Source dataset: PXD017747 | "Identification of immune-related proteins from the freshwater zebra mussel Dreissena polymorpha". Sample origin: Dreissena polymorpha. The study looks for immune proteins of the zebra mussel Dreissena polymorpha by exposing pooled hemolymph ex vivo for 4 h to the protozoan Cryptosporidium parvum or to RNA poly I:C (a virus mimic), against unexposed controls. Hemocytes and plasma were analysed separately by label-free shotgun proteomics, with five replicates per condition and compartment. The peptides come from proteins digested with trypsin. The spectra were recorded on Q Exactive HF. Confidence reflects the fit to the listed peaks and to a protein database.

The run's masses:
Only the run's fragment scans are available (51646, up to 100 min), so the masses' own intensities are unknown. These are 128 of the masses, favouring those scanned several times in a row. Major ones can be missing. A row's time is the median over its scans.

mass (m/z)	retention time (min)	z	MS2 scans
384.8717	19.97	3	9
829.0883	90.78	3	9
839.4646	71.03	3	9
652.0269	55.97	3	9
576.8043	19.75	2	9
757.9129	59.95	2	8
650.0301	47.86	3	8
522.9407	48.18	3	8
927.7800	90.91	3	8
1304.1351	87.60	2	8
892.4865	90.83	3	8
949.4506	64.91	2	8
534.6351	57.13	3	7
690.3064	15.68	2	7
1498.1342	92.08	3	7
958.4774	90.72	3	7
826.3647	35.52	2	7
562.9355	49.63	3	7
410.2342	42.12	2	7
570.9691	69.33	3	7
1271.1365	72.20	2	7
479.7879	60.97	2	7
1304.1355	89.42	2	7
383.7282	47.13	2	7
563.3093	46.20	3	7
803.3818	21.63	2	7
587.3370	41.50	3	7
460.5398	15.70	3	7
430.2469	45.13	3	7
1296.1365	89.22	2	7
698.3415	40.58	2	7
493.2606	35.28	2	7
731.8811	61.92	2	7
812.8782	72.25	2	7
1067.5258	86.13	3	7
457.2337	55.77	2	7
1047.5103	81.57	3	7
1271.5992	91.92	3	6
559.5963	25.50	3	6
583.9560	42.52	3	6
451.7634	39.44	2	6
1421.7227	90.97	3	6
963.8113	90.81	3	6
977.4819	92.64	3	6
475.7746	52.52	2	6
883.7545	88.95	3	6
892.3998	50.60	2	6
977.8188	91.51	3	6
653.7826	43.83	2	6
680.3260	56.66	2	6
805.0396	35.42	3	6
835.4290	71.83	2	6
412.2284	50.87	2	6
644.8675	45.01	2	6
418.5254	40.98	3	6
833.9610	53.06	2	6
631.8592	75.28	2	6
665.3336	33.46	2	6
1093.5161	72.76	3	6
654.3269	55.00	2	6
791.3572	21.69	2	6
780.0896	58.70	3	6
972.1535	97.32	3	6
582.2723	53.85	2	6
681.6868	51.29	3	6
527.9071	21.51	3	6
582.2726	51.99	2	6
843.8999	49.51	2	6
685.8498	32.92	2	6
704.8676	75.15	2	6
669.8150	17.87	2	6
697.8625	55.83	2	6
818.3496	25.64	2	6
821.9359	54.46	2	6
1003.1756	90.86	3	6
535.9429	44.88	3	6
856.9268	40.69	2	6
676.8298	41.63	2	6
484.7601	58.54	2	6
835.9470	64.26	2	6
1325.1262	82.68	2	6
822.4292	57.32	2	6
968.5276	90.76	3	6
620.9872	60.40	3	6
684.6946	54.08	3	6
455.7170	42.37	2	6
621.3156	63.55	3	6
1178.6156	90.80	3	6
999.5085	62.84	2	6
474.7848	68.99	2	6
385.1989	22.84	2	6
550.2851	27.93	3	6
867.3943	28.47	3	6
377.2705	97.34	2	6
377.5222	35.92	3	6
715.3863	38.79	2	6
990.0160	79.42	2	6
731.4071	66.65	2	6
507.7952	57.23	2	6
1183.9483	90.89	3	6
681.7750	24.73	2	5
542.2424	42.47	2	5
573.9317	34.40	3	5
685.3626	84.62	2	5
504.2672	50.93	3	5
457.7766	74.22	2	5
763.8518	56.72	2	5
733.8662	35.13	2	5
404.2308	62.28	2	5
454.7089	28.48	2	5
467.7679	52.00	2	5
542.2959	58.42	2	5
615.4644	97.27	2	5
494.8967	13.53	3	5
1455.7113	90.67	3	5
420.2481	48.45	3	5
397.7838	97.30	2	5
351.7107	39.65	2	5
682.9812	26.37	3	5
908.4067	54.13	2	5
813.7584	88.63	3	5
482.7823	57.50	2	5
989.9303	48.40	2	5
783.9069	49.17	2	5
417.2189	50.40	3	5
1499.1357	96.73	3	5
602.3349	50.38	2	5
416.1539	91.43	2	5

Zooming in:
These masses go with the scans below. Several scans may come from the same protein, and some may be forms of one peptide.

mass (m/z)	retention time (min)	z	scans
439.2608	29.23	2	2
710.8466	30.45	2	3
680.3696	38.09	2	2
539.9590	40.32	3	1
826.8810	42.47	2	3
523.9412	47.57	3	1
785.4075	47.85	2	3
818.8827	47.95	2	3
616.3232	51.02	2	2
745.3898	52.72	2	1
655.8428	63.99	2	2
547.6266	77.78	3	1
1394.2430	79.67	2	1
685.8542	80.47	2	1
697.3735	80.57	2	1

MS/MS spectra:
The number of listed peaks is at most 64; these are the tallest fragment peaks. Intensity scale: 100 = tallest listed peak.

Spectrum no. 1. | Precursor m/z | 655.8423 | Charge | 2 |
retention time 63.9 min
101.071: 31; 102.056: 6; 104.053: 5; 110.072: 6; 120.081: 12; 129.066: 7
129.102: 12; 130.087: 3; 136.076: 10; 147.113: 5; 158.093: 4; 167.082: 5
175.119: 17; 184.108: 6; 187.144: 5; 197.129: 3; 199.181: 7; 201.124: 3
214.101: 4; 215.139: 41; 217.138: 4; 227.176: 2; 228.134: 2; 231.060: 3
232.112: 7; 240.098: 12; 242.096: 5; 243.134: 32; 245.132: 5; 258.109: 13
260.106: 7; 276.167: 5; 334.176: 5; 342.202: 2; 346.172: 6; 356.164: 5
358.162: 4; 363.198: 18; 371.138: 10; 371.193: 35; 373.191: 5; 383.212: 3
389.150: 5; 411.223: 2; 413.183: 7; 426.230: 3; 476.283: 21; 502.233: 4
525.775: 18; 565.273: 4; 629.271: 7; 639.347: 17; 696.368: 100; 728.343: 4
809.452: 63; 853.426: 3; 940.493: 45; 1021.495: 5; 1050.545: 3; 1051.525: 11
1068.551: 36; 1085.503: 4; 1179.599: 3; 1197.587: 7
Candidate sequences: {"IEQMLGYLSTR": "almost certain, 99%"}
From: NTR domain-containing protein (DPMN_172131, A0A9D4E2J1)
Annotated peaks: 696.368 = y6, 809.452 = y7, 940.493 = y8, 215.139 = a2, 1068.551 = y9, 371.193 = b3, 243.134 = b2, 101.071 = Imm-Q, 476.283 = y4, 363.198 = y3, 525.775 = y9-H2O^2, 639.347 = y5, 175.119 = y1, 258.109 = int(EQ), 240.098 = int(EQ-H2O), 1051.525 = y9-NH3, 371.138 = int(EQM-H2O), 136.076 = Imm-Y, 260.106 = int(QM), 1197.587 = y10, 232.112 = int(QM-CO), 346.172 = y3-NH3, 102.056 = Imm-E, 276.167 = y2, 373.191 = int(QML), 389.150 = int(EQM), 245.132 = int(ML), 104.053 = Imm-M, 334.176 = int(LGY), 502.233 = b4, 158.093 = y1-NH3, 217.138 = int(ML-CO), 201.124 = int(LS), 1050.545 = y9-H2O

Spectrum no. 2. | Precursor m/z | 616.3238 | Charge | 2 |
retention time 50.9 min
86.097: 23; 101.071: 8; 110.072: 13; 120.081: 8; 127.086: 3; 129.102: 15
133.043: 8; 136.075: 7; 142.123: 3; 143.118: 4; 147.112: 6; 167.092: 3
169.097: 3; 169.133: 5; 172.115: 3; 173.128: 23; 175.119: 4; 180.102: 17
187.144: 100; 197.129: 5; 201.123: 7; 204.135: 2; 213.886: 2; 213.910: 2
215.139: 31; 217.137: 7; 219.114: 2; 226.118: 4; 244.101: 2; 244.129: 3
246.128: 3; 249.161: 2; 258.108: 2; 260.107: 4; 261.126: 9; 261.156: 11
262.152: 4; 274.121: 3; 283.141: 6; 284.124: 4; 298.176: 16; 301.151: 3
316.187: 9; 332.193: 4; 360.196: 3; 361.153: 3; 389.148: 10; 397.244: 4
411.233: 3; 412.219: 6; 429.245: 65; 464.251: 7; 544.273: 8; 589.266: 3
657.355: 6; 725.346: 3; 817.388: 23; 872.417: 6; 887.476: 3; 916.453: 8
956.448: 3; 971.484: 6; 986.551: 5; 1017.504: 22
Candidate sequences: {"TITVC[+57.0215]LDPANK": "almost certain, 99%"}
From: NTR domain-containing protein (DPMN_172131, A0A9D4E2J1)
Annotated peaks: 187.144 = a2, 429.245 = y4, 215.139 = b2, 817.388 = y7, 173.128 = int(TV-CO), 86.097 = Imm-L/I, 1017.504 = y9, 298.176 = b3-H2O, 129.102 = y1-H2O, 261.156 = y2, 389.148 = int(C[+57.0215]LD), 316.187 = b3, 544.273 = y5, 133.043 = Imm-C(cam), 916.453 = y8, 201.123 = int(TV), 283.141 = int(PAN), 657.355 = y6, 412.219 = y4-NH3, 971.484 = b9, 147.112 = y1, 197.129 = b2-H2O, 397.244 = b4-H2O, 284.124 = int(DPA), 332.193 = y3, 260.107 = int(VC[+57.0215]), 274.121 = int(C[+57.0215]L), 169.097 = int(PA), 246.128 = int(C[+57.0215]L-CO), 244.129 = y2-NH3, 361.153 = int(TVC[+57.0215]), 411.233 = y4-H2O

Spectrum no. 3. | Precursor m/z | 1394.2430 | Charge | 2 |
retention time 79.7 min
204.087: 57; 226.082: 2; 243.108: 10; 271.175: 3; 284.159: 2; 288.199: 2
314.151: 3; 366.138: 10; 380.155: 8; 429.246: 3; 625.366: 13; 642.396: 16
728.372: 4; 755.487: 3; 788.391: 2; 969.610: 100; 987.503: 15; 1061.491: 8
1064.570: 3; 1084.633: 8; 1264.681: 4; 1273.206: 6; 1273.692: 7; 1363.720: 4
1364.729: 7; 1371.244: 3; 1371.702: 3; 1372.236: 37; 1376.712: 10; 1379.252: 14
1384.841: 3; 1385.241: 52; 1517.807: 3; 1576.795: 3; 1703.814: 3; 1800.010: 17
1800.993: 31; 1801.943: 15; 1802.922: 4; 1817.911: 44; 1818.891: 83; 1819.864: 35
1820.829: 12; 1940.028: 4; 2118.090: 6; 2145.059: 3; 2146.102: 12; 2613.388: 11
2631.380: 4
Candidate sequences: unknown

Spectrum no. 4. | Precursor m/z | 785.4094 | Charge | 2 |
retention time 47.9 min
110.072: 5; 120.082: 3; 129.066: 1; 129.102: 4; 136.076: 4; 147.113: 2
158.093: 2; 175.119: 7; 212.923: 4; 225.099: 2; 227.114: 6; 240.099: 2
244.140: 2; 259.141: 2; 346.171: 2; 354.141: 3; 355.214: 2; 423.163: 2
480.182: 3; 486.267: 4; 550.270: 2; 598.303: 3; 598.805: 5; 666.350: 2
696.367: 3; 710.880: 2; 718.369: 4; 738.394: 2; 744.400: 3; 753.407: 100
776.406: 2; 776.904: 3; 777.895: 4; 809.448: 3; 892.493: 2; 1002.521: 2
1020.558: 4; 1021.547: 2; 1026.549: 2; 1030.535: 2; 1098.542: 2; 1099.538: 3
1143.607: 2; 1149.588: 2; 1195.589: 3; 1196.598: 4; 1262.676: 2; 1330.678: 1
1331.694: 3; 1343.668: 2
Against scan 1, the neutral mass is about 259.13 Da heavier. Shared peaks include scan 1's y1, y6 and y7.
Candidate sequences: {"SRIEQM[+15.9949]LGYLSTR": "highly likely, 90%"}
From: NTR domain-containing protein (DPMN_172131, A0A9D4E2J1)
Annotated peaks: 753.407 = p-CH4SO^2, 175.119 = y1, 227.114 = b2-NH3, 136.076 = Imm-Y, 486.267 = b4, 696.367 = y6, 776.904 = p-H2O^2 M+1, 1331.694 = b12-CH4SO, 809.448 = y7, 776.406 = p-H2O^2, 1149.588 = y10-CH4SO, 1262.676 = y11-CH4SO, 259.141 = y2-NH3, 244.140 = b2, 892.493 = y8-CH4SO, 158.093 = y1-NH3, 1030.535 = b9-CH4SO, 346.171 = y3-NH3

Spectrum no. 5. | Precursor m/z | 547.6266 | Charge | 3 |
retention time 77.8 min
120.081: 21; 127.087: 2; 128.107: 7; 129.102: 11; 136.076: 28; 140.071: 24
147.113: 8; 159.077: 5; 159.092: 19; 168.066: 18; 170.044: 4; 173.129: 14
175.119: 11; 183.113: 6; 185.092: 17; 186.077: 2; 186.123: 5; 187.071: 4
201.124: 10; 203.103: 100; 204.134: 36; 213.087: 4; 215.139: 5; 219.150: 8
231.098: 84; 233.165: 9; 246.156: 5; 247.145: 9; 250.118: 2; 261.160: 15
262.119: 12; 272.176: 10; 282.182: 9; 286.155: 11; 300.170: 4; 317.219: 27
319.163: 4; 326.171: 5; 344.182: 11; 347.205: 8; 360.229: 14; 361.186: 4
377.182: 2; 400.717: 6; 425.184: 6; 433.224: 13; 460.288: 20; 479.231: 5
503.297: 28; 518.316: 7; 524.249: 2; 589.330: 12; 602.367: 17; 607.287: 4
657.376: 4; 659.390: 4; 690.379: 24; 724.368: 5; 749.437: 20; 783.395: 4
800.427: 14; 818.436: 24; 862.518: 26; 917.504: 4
Candidate sequences: {"VTVFNYVQTELTAR": "almost certain, 99%"}
From: NTR domain-containing protein (DPMN_172131, A0A9D4E2J1)
Annotated peaks: 136.076 = Imm-Y, 690.379 = y6, 818.436 = y7, 120.081 = Imm-F, 460.288 = y4, 173.129 = a2, 800.427 = y7-H2O, 589.330 = y5, 175.119 = y1, 201.124 = b2, 282.182 = b3-H2O, 347.205 = y3, 425.184 = int(FNY), 183.113 = b2-H2O, 400.717 = y7-H2O^2, 724.368 = b6, 246.156 = y2, 361.186 = int(VFN), 917.504 = y8, 524.249 = int(VFNY), 377.182 = int(NYV)
Further peaks fit a co-eluting peptide: TELFVWIGK (2+, m/z 546.81): 147.113 = y1, 204.134 = y2, 231.098 = b2, 317.219 = y3, 344.182 = b3, 503.297 = y4, 602.367 = y5, 749.437 = y6, 862.518 = y7

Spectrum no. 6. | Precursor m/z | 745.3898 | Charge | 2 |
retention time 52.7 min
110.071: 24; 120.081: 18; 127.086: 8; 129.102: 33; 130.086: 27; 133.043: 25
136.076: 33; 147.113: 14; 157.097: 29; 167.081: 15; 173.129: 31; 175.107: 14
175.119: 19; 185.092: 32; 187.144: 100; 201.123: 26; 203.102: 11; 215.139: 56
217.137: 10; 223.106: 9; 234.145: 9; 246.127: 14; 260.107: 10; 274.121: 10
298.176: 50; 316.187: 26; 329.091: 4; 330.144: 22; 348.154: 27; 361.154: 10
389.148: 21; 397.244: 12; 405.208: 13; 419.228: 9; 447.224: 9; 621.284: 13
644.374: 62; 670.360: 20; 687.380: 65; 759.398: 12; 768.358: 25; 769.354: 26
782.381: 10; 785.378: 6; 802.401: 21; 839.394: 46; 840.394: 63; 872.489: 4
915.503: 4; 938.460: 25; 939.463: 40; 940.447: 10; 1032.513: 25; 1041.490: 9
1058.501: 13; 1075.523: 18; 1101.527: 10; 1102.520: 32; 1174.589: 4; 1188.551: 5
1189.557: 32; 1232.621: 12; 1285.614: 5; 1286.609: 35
Relative to scan 2, this peptide measures about 258.13 Da heavier. The peaks in common include that scan's b2, b3 and y1. Moved by the same mass: that scan's y4 to 687.380 (y6 here), y5 to 802.401 (y7 here), y7 to 1075.523 (y9 here), y8 to 1174.589 (y10 here).
Candidate sequences: {"TITVC[+57.0215]LDPANK[+43.0058]SK": "highly likely, 90%"}
From: NTR domain-containing protein (DPMN_172131, A0A9D4E2J1)
Annotated peaks: 187.144 = a2, 687.380 = y6, 215.139 = b2, 298.176 = b3-H2O, 129.102 = y1-H2O, 130.086 = y1-NH3, 316.187 = b3, 133.043 = Imm-C(cam), 802.401 = y7, 389.148 = int(C[+57.0215]LD), 670.360 = b6-H2O, 1075.523 = y9, 147.113 = y1, 1058.501 = y9-NH3, 397.244 = b4-H2O, 361.154 = int(TVC[+57.0215]), 234.145 = y2, 1174.589 = y10

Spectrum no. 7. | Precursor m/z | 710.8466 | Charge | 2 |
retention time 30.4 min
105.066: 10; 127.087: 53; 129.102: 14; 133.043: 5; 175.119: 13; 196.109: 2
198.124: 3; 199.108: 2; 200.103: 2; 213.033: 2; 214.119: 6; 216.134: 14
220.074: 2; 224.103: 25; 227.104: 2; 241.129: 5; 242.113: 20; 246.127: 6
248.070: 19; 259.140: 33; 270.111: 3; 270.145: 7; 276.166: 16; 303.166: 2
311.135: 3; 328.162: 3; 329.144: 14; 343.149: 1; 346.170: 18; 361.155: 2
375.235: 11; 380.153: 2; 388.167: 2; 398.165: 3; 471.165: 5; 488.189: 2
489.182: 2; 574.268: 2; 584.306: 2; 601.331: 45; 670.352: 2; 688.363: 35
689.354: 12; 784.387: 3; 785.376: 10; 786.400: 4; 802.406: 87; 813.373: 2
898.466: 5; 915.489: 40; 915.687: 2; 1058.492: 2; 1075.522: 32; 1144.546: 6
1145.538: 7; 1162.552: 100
Candidate sequences: {"SK[+43.0058]SC[+57.0215]INSPEVTR": "highly likely, 85%", "none of these": "less likely, 15%"}
From: NTR domain-containing protein (DPMN_172131, A0A9D4E2J1)
Annotated peaks: 1162.552 = y10, 802.406 = y7, 601.331 = y5, 915.489 = y8, 688.363 = y6, 259.140 = b2, 1075.522 = y9, 242.113 = b2-NH3, 248.070 = int(SC[+57.0215]), 346.170 = b3, 276.166 = y2, 329.144 = b3-NH3, 175.119 = y1, 375.235 = y3, 785.376 = y7-NH3, 1144.546 = y10-H2O, 133.043 = Imm-C(cam), 898.466 = y8-NH3, 241.129 = b2-H2O, 784.387 = y7-H2O, 328.162 = b3-H2O, 584.306 = y5-NH3, 1058.492 = y9-NH3, 361.155 = int(SC[+57.0215]I), 220.074 = int(SC[+57.0215]-CO), 488.189 = b4-H2O, 388.167 = int(C[+57.0215]IN), 199.108 = int(PE-CO), 227.104 = int(PE), 670.352 = y6-H2O

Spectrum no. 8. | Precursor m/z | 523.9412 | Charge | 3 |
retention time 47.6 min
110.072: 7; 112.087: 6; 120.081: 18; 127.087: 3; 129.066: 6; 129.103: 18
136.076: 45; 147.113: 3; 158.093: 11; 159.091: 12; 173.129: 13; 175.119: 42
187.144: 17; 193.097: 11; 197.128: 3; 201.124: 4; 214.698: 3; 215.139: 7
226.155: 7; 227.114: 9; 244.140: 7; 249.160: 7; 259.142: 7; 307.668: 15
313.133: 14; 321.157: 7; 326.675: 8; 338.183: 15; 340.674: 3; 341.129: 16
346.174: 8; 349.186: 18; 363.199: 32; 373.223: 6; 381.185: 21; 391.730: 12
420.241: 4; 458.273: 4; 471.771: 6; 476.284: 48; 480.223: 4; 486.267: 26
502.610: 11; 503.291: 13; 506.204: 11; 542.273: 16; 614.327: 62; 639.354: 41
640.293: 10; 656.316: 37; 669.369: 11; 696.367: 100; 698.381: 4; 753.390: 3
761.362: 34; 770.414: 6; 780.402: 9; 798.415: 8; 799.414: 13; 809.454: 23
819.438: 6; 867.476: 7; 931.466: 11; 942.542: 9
The same neutral mass as scan 4, in a different charge state and at about the same time. Shared peaks include that scan's b2, b4, y1, y6 and y7.
Candidate sequences: {"SRIEQM[+15.9949]LGYLSTR": "almost certain, 99%"}
From: NTR domain-containing protein (DPMN_172131, A0A9D4E2J1)
Annotated peaks: 696.367 = y6, 614.327 = b5, 476.284 = y4, 136.076 = Imm-Y, 175.119 = y1, 639.354 = y5, 761.362 = b6, 363.199 = y3, 486.267 = b4, 809.454 = y7, 381.185 = b6^2, 307.668 = b5^2, 173.129 = int(LS-CO), 502.610 = p-CH4SO^3, 158.093 = y1-NH3, 931.466 = b8, 227.114 = b2-NH3, 346.174 = y3-NH3, 867.476 = b8-CH4SO, 259.142 = y2-NH3, 244.140 = b2, 112.087 = Imm-R-NH3, 201.124 = int(LS), 458.273 = y4-H2O
Further peaks fit a co-eluting peptide: KPFPPGSSINGFYR (3+, m/z 522.94): 226.155 = b2, 338.183 = y2, 373.223 = b3, 542.273 = y4, 656.316 = y5, 798.415 = b8

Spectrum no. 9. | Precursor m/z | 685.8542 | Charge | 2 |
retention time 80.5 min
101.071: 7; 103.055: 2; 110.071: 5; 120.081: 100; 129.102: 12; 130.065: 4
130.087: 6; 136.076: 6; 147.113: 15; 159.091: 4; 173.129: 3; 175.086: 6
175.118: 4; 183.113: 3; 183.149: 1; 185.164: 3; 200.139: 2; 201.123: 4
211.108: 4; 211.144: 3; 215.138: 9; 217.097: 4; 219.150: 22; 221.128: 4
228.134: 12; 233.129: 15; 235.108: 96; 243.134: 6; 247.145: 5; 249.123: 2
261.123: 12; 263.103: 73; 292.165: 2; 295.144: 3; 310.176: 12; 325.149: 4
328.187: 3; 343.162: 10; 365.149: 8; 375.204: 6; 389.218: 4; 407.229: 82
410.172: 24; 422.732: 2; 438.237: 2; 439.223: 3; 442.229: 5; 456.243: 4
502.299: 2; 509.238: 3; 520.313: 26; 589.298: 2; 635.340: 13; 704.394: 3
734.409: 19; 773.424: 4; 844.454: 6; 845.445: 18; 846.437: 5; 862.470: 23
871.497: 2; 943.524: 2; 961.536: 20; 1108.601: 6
Candidate sequences: {"DFFVQVDLPYK": "almost certain, 99%"}
From: NTR domain-containing protein (DPMN_172131, A0A9D4E2J1)
Annotated peaks: 120.081 = Imm-F, 235.108 = a2, 407.229 = y3, 263.103 = b2, 520.313 = y4, 410.172 = b3, 862.470 = y7, 219.150 = int(FV-CO), 961.536 = y8, 734.409 = y6, 845.445 = y7-NH3, 147.113 = y1, 233.129 = int(PY-CO), 635.340 = y5, 310.176 = y2, 228.134 = int(VQ), 129.102 = y1-H2O, 261.123 = int(PY), 343.162 = int(QVD), 101.071 = Imm-Q, 1108.601 = y9, 136.076 = Imm-Y, 130.087 = y1-NH3, 375.204 = int(FVQ), 844.454 = y7-H2O, 247.145 = int(FV), 442.229 = int(VQVD), 389.218 = y3-H2O, 456.243 = int(QVDL), 509.238 = b4, 295.144 = int(FF), 211.144 = int(LP), 328.187 = int(VDL), 943.524 = y8-H2O, 422.732 = y7-H2O^2, 200.139 = int(VQ-CO), 502.299 = y4-H2O, 292.165 = y2-H2O, 183.149 = int(LP-CO)

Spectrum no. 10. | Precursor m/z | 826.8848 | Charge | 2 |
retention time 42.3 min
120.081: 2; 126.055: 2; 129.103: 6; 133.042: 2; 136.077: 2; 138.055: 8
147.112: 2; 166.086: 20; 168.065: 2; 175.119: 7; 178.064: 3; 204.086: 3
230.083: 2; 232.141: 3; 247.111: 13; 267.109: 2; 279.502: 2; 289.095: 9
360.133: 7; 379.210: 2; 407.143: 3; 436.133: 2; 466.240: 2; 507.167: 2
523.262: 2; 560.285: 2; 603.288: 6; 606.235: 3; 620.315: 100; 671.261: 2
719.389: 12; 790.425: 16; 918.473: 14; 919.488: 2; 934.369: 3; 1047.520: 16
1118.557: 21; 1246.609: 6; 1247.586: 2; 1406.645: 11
Candidate sequences: {"VM[+15.9949]C[+57.0215]QAEQAVPGSFGR": "highly likely, 90%"}
From: NTR domain-containing protein (DPMN_172131, A0A9D4E2J1)
Annotated peaks: 620.315 = y6, 1118.557 = y11, 790.425 = y8, 1047.520 = y10, 918.473 = y9, 247.111 = b2, 719.389 = y7, 1406.645 = y13, 289.095 = int(C[+57.0215]Q), 175.119 = y1, 360.133 = int(C[+57.0215]QA), 603.288 = y6-NH3, 1246.609 = y12, 407.143 = b3, 232.141 = y2, 606.235 = b5, 934.369 = b8, 436.133 = int(M[+15.9949]C[+57.0215]Q), 507.167 = int(M[+15.9949]C[+57.0215]QA), 379.210 = y3, 133.042 = Imm-C(cam), 523.262 = y5, 466.240 = y4, 120.081 = Imm-F

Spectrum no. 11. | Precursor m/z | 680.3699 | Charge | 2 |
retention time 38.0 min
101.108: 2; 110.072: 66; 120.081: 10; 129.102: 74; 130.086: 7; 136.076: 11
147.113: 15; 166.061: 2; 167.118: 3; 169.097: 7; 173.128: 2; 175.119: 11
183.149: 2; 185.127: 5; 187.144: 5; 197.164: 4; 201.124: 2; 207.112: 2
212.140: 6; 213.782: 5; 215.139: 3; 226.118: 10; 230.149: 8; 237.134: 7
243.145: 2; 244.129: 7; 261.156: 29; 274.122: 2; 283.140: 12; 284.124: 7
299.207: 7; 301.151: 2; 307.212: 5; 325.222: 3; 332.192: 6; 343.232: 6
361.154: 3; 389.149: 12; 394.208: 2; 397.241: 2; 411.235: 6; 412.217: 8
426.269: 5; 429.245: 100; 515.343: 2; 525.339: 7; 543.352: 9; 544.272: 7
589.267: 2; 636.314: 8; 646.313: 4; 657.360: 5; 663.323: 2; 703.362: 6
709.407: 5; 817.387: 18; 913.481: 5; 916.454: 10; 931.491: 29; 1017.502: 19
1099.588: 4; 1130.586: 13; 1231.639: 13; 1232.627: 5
Relative to scan 2, this peptide measures about 128.09 Da heavier. The peaks in common include scan 2's y2, y3, y4, y5, y6, y7, y8 and y9. Moved by the same mass: scan 2's b2 to 343.232 (b3 here), b9 to 1099.588 (b10 here).
Candidate sequences: {"KTITVC[+57.0215]LDPANK": "almost certain, 99%"}
From: NTR domain-containing protein (DPMN_172131, A0A9D4E2J1)
Annotated peaks: 429.245 = y4, 129.102 = y1-H2O, 931.491 = b8, 261.156 = y2, 1017.502 = y9, 817.387 = y7, 147.113 = y1, 1130.586 = y10, 1231.639 = y11, 389.149 = int(C[+57.0215]LD), 283.140 = int(PAN), 916.454 = y8, 543.352 = b5, 412.217 = y4-NH3, 230.149 = b2, 244.129 = y2-NH3, 130.086 = y1-NH3, 169.097 = int(PA), 525.339 = b5-H2O, 284.124 = int(DPA), 544.272 = y5, 332.192 = y3, 411.235 = y4-H2O, 343.232 = b3, 212.140 = b2-H2O, 913.481 = b8-H2O, 657.360 = y6, 187.144 = int(TI-CO), 426.269 = b4-H2O, 1099.588 = b10, 215.139 = int(TI), 325.222 = b3-H2O, 361.154 = int(TVC[+57.0215]), 201.124 = int(TV), 101.108 = a1, 243.145 = y2-H2O, 274.122 = int(C[+57.0215]L), 173.128 = int(TV-CO)

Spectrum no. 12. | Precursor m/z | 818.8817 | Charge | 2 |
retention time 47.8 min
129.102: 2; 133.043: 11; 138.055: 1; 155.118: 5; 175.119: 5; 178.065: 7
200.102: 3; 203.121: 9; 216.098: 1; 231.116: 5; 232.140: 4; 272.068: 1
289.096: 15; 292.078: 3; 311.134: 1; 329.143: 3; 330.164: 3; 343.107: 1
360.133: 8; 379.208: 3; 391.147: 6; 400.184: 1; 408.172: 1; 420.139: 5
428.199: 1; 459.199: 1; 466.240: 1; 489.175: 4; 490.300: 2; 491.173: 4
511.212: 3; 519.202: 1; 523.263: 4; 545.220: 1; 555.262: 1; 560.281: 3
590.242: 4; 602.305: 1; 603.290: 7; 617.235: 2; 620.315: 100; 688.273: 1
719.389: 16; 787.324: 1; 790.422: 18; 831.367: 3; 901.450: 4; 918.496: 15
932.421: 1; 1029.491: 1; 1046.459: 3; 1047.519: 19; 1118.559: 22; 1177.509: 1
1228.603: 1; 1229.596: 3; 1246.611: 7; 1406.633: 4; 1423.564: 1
Relative to scan 10, the neutral mass is about 16.01 Da lighter. Shared peaks include scan 10's y5, y6, y7, y8, y10, y11, y12 and y13. Moved by the same mass: that scan's b5 to 590.242.
Candidate sequences: {"VMC[+57.0215]QAEQAVPGSFGR": "almost certain, 99%"}
From: NTR domain-containing protein (DPMN_172131, A0A9D4E2J1)
Annotated peaks: 620.315 = y6, 1118.559 = y11, 1047.519 = y10, 790.422 = y8, 719.389 = y7, 289.096 = int(C[+57.0215]Q), 133.043 = Imm-C(cam), 203.121 = a2, 360.133 = int(C[+57.0215]QA), 603.290 = y6-NH3, 1246.611 = y12, 391.147 = b3, 175.119 = y1, 231.116 = b2, 420.139 = int(MC[+57.0215]Q), 1406.633 = y13, 523.263 = y5, 491.173 = int(MC[+57.0215]QA), 590.242 = b5, 901.450 = y9-NH3, 232.140 = y2, 489.175 = int(C[+57.0215]QAE), 379.208 = y3, 292.078 = int(MC[+57.0215]), 1229.596 = y12-NH3, 329.143 = int(QAE), 200.102 = int(QA), 602.305 = y6-H2O, 466.240 = y4, 311.134 = int(QAE-H2O), 519.202 = b4, 400.184 = int(AEQA), 1228.603 = y12-H2O

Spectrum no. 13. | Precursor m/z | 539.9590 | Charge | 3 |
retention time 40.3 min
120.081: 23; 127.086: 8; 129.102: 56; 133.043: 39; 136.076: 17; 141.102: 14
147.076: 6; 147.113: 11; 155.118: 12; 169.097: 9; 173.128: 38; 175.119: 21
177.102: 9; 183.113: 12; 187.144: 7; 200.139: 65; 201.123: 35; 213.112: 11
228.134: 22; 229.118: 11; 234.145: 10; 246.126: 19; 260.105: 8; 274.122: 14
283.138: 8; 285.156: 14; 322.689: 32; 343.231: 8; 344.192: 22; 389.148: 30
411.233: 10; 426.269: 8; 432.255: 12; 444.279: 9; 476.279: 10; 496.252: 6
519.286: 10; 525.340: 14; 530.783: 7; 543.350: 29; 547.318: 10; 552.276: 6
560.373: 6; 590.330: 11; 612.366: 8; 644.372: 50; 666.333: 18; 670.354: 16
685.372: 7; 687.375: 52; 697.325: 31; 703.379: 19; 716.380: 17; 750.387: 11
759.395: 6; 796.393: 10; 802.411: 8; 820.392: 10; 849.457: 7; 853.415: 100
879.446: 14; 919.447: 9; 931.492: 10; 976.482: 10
Against scan 6, the neutral mass is about 128.09 Da heavier. Recurring here: scan 6's y1, y2, y6 and y7. Moved by the same mass: scan 6's b2 to 343.231 (b3 here), b3 to 444.279 (b4 here).
Candidate sequences: {"KTITVC[+57.0215]LDPANK[+43.0058]SK": "highly likely, 90%"}
From: NTR domain-containing protein (DPMN_172131, A0A9D4E2J1)
Annotated peaks: 129.102 = y1-H2O, 687.375 = y6, 133.043 = Imm-C(cam), 389.148 = int(C[+57.0215]LD), 543.350 = b5, 344.192 = y6^2, 703.379 = b6, 670.354 = y6-NH3, 525.340 = b5-H2O, 147.113 = y1, 590.330 = y5, 931.492 = b8, 519.286 = y4, 234.145 = y2, 444.279 = b4, 802.411 = y7, 283.138 = int(PAN), 426.269 = b4-H2O, 343.231 = b3, 685.372 = b6-H2O

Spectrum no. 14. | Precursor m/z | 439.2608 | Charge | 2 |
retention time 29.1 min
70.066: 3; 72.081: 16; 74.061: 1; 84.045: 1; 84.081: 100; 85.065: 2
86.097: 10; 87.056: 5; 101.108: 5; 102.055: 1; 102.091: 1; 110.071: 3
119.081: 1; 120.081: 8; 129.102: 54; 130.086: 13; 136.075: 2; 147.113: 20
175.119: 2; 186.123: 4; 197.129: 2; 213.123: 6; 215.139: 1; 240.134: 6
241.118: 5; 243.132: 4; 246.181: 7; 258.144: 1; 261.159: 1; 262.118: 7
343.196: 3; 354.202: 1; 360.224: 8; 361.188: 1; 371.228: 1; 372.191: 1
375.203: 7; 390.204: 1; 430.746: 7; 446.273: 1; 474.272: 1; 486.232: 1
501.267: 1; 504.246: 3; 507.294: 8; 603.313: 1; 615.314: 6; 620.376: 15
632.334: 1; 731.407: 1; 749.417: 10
Candidate sequences: {"KELFNVK": "almost certain, 99%"}
From: NTR domain-containing protein (DPMN_172131, A0A9D4E2J1)
Annotated peaks: 84.081 = Imm-K-NH3, 129.102 = y1-H2O, 147.113 = y1, 72.081 = Imm-V, 620.376 = y5, 130.086 = y1-NH3, 749.417 = y6, 86.097 = Imm-L/I, 507.294 = y4, 360.224 = y3, 120.081 = Imm-F, 246.181 = y2, 262.118 = int(FN), 375.203 = int(LFN), 430.746 = p-NH3^2, 615.314 = b5-NH3, 240.134 = b2-H2O, 101.108 = a1, 241.118 = b2-NH3, 87.056 = Imm-N, 243.132 = int(EL), 343.196 = y3-NH3, 504.246 = int(ELFN), 632.334 = b5, 261.159 = int(LF), 390.204 = int(ELF), 731.407 = b6, 258.144 = b2, 371.228 = b3, 474.272 = int(LFNV), 354.202 = b3-NH3, 361.188 = int(FNV), 215.139 = int(EL-CO), 501.267 = b4-NH3, 102.055 = Imm-E, 372.191 = int(ELF-H2O), 84.045 = Imm-E-H2O

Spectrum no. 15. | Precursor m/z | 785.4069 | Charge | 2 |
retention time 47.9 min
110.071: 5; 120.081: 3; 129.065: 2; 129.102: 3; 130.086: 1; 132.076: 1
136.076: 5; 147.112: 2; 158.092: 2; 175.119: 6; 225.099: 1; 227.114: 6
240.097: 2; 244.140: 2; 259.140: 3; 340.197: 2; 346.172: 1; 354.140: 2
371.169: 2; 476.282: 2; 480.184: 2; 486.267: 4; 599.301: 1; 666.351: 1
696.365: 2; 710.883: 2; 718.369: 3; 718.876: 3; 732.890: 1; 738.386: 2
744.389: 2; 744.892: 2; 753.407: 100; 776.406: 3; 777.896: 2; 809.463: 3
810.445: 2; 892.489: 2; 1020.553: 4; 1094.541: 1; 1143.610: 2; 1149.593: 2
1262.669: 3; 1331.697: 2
Same neutral mass as scan 8, in a different charge state and at about the same time. The peaks in common include scan 8's b2, b4, y1, y4, y6 and y7.
Candidate sequences: {"SRIEQM[+15.9949]LGYLSTR": "almost certain, 99%"}
From: NTR domain-containing protein (DPMN_172131, A0A9D4E2J1)
Annotated peaks: 753.407 = p-CH4SO^2, 175.119 = y1, 227.114 = b2-NH3, 136.076 = Imm-Y, 486.267 = b4, 1020.553 = y9-CH4SO, 259.140 = y2-NH3, 1262.669 = y11-CH4SO, 776.406 = p-H2O^2, 809.463 = y7, 892.489 = y8-CH4SO, 696.365 = y6, 1331.697 = b12-CH4SO, 1149.593 = y10-CH4SO, 244.140 = b2, 476.282 = y4, 1143.610 = b10-CH4SO, 158.092 = y1-NH3, 810.445 = b7-CH4SO, 340.197 = b3-NH3, 346.172 = y3-NH3, 732.890 = y12-H2O^2, 1094.541 = b9

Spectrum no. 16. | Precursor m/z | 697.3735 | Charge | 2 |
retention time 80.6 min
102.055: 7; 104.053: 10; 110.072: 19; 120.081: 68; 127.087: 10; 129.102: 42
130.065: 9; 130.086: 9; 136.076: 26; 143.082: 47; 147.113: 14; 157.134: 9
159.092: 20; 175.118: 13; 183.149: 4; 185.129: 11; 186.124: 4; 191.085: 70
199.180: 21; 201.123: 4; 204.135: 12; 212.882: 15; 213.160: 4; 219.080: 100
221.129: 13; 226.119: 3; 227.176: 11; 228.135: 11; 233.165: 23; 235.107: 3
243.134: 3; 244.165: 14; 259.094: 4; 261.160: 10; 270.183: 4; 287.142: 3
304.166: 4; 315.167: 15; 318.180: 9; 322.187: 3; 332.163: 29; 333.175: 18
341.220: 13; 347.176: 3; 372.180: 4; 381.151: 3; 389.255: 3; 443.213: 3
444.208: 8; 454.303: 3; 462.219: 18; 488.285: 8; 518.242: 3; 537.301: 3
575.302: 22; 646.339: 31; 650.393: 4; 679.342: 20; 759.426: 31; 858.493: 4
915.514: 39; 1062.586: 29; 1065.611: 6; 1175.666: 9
Candidate sequences: {"SMLFGVIALEEGK": "almost certain, 99%"}
From: NTR domain-containing protein (DPMN_172131, A0A9D4E2J1)
Annotated peaks: 219.080 = b2, 191.085 = a2, 120.081 = Imm-F, 129.102 = y1-H2O, 915.514 = y9, 646.339 = y6, 759.426 = y7, 332.163 = b3, 1062.586 = y10, 233.165 = int(LF-CO), 575.302 = y5, 333.175 = y3, 462.219 = y4, 315.167 = y3-H2O, 147.113 = y1, 341.220 = int(GVIA), 204.135 = y2, 185.129 = int(IA), 261.160 = int(LF), 104.053 = Imm-M, 318.180 = int(LFG), 130.086 = y1-NH3, 1175.666 = y11, 157.134 = int(IA-CO), 444.208 = y4-H2O, 102.055 = Imm-E, 304.166 = a3, 858.493 = y8, 186.124 = y2-H2O, 270.183 = int(GVI), 259.094 = int(EE), 213.160 = int(VI), 518.242 = b5-H2O, 443.213 = int(ALEE), 243.134 = int(LE)

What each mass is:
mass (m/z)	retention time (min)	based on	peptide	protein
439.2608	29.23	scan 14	KELFNVK	NTR domain-containing protein (A0A9D4E2J1)
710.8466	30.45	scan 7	SK[+43.0058]SC[+57.0215]INSPEVTR	NTR domain-containing protein (A0A9D4E2J1)
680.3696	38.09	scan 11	KTITVC[+57.0215]LDPANK	NTR domain-containing protein (A0A9D4E2J1)
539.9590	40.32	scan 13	KTITVC[+57.0215]LDPANK[+43.0058]SK	NTR domain-containing protein (A0A9D4E2J1)
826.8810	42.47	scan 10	VM[+15.9949]C[+57.0215]QAEQAVPGSFGR	NTR domain-containing protein (A0A9D4E2J1)
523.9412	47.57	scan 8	SRIEQM[+15.9949]LGYLSTR	NTR domain-containing protein (A0A9D4E2J1)
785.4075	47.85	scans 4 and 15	SRIEQM[+15.9949]LGYLSTR	NTR domain-containing protein (A0A9D4E2J1)
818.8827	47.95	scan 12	VMC[+57.0215]QAEQAVPGSFGR	NTR domain-containing protein (A0A9D4E2J1)
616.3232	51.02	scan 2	TITVC[+57.0215]LDPANK	NTR domain-containing protein (A0A9D4E2J1)
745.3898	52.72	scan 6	TITVC[+57.0215]LDPANK[+43.0058]SK	NTR domain-containing protein (A0A9D4E2J1)
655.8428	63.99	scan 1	IEQMLGYLSTR	NTR domain-containing protein (A0A9D4E2J1)
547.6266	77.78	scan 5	VTVFNYVQTELTAR	NTR domain-containing protein (A0A9D4E2J1)
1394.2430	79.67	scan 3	unlabelled	-
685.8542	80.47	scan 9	DFFVQVDLPYK	NTR domain-containing protein (A0A9D4E2J1)
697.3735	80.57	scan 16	SMLFGVIALEEGK	NTR domain-containing protein (A0A9D4E2J1)

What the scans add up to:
- Scans 1, 2, 4, 5, 6, 7, 8, 9, 10, 11, 12, 13, 14, 15 and 16: 12 peptides of NTR domain-containing protein (DPMN_172131, A0A9D4E2J1). These scans cover residues 841-851, 855-875, 908-920, 955-978 and 1113-1140 of its 1747 residues.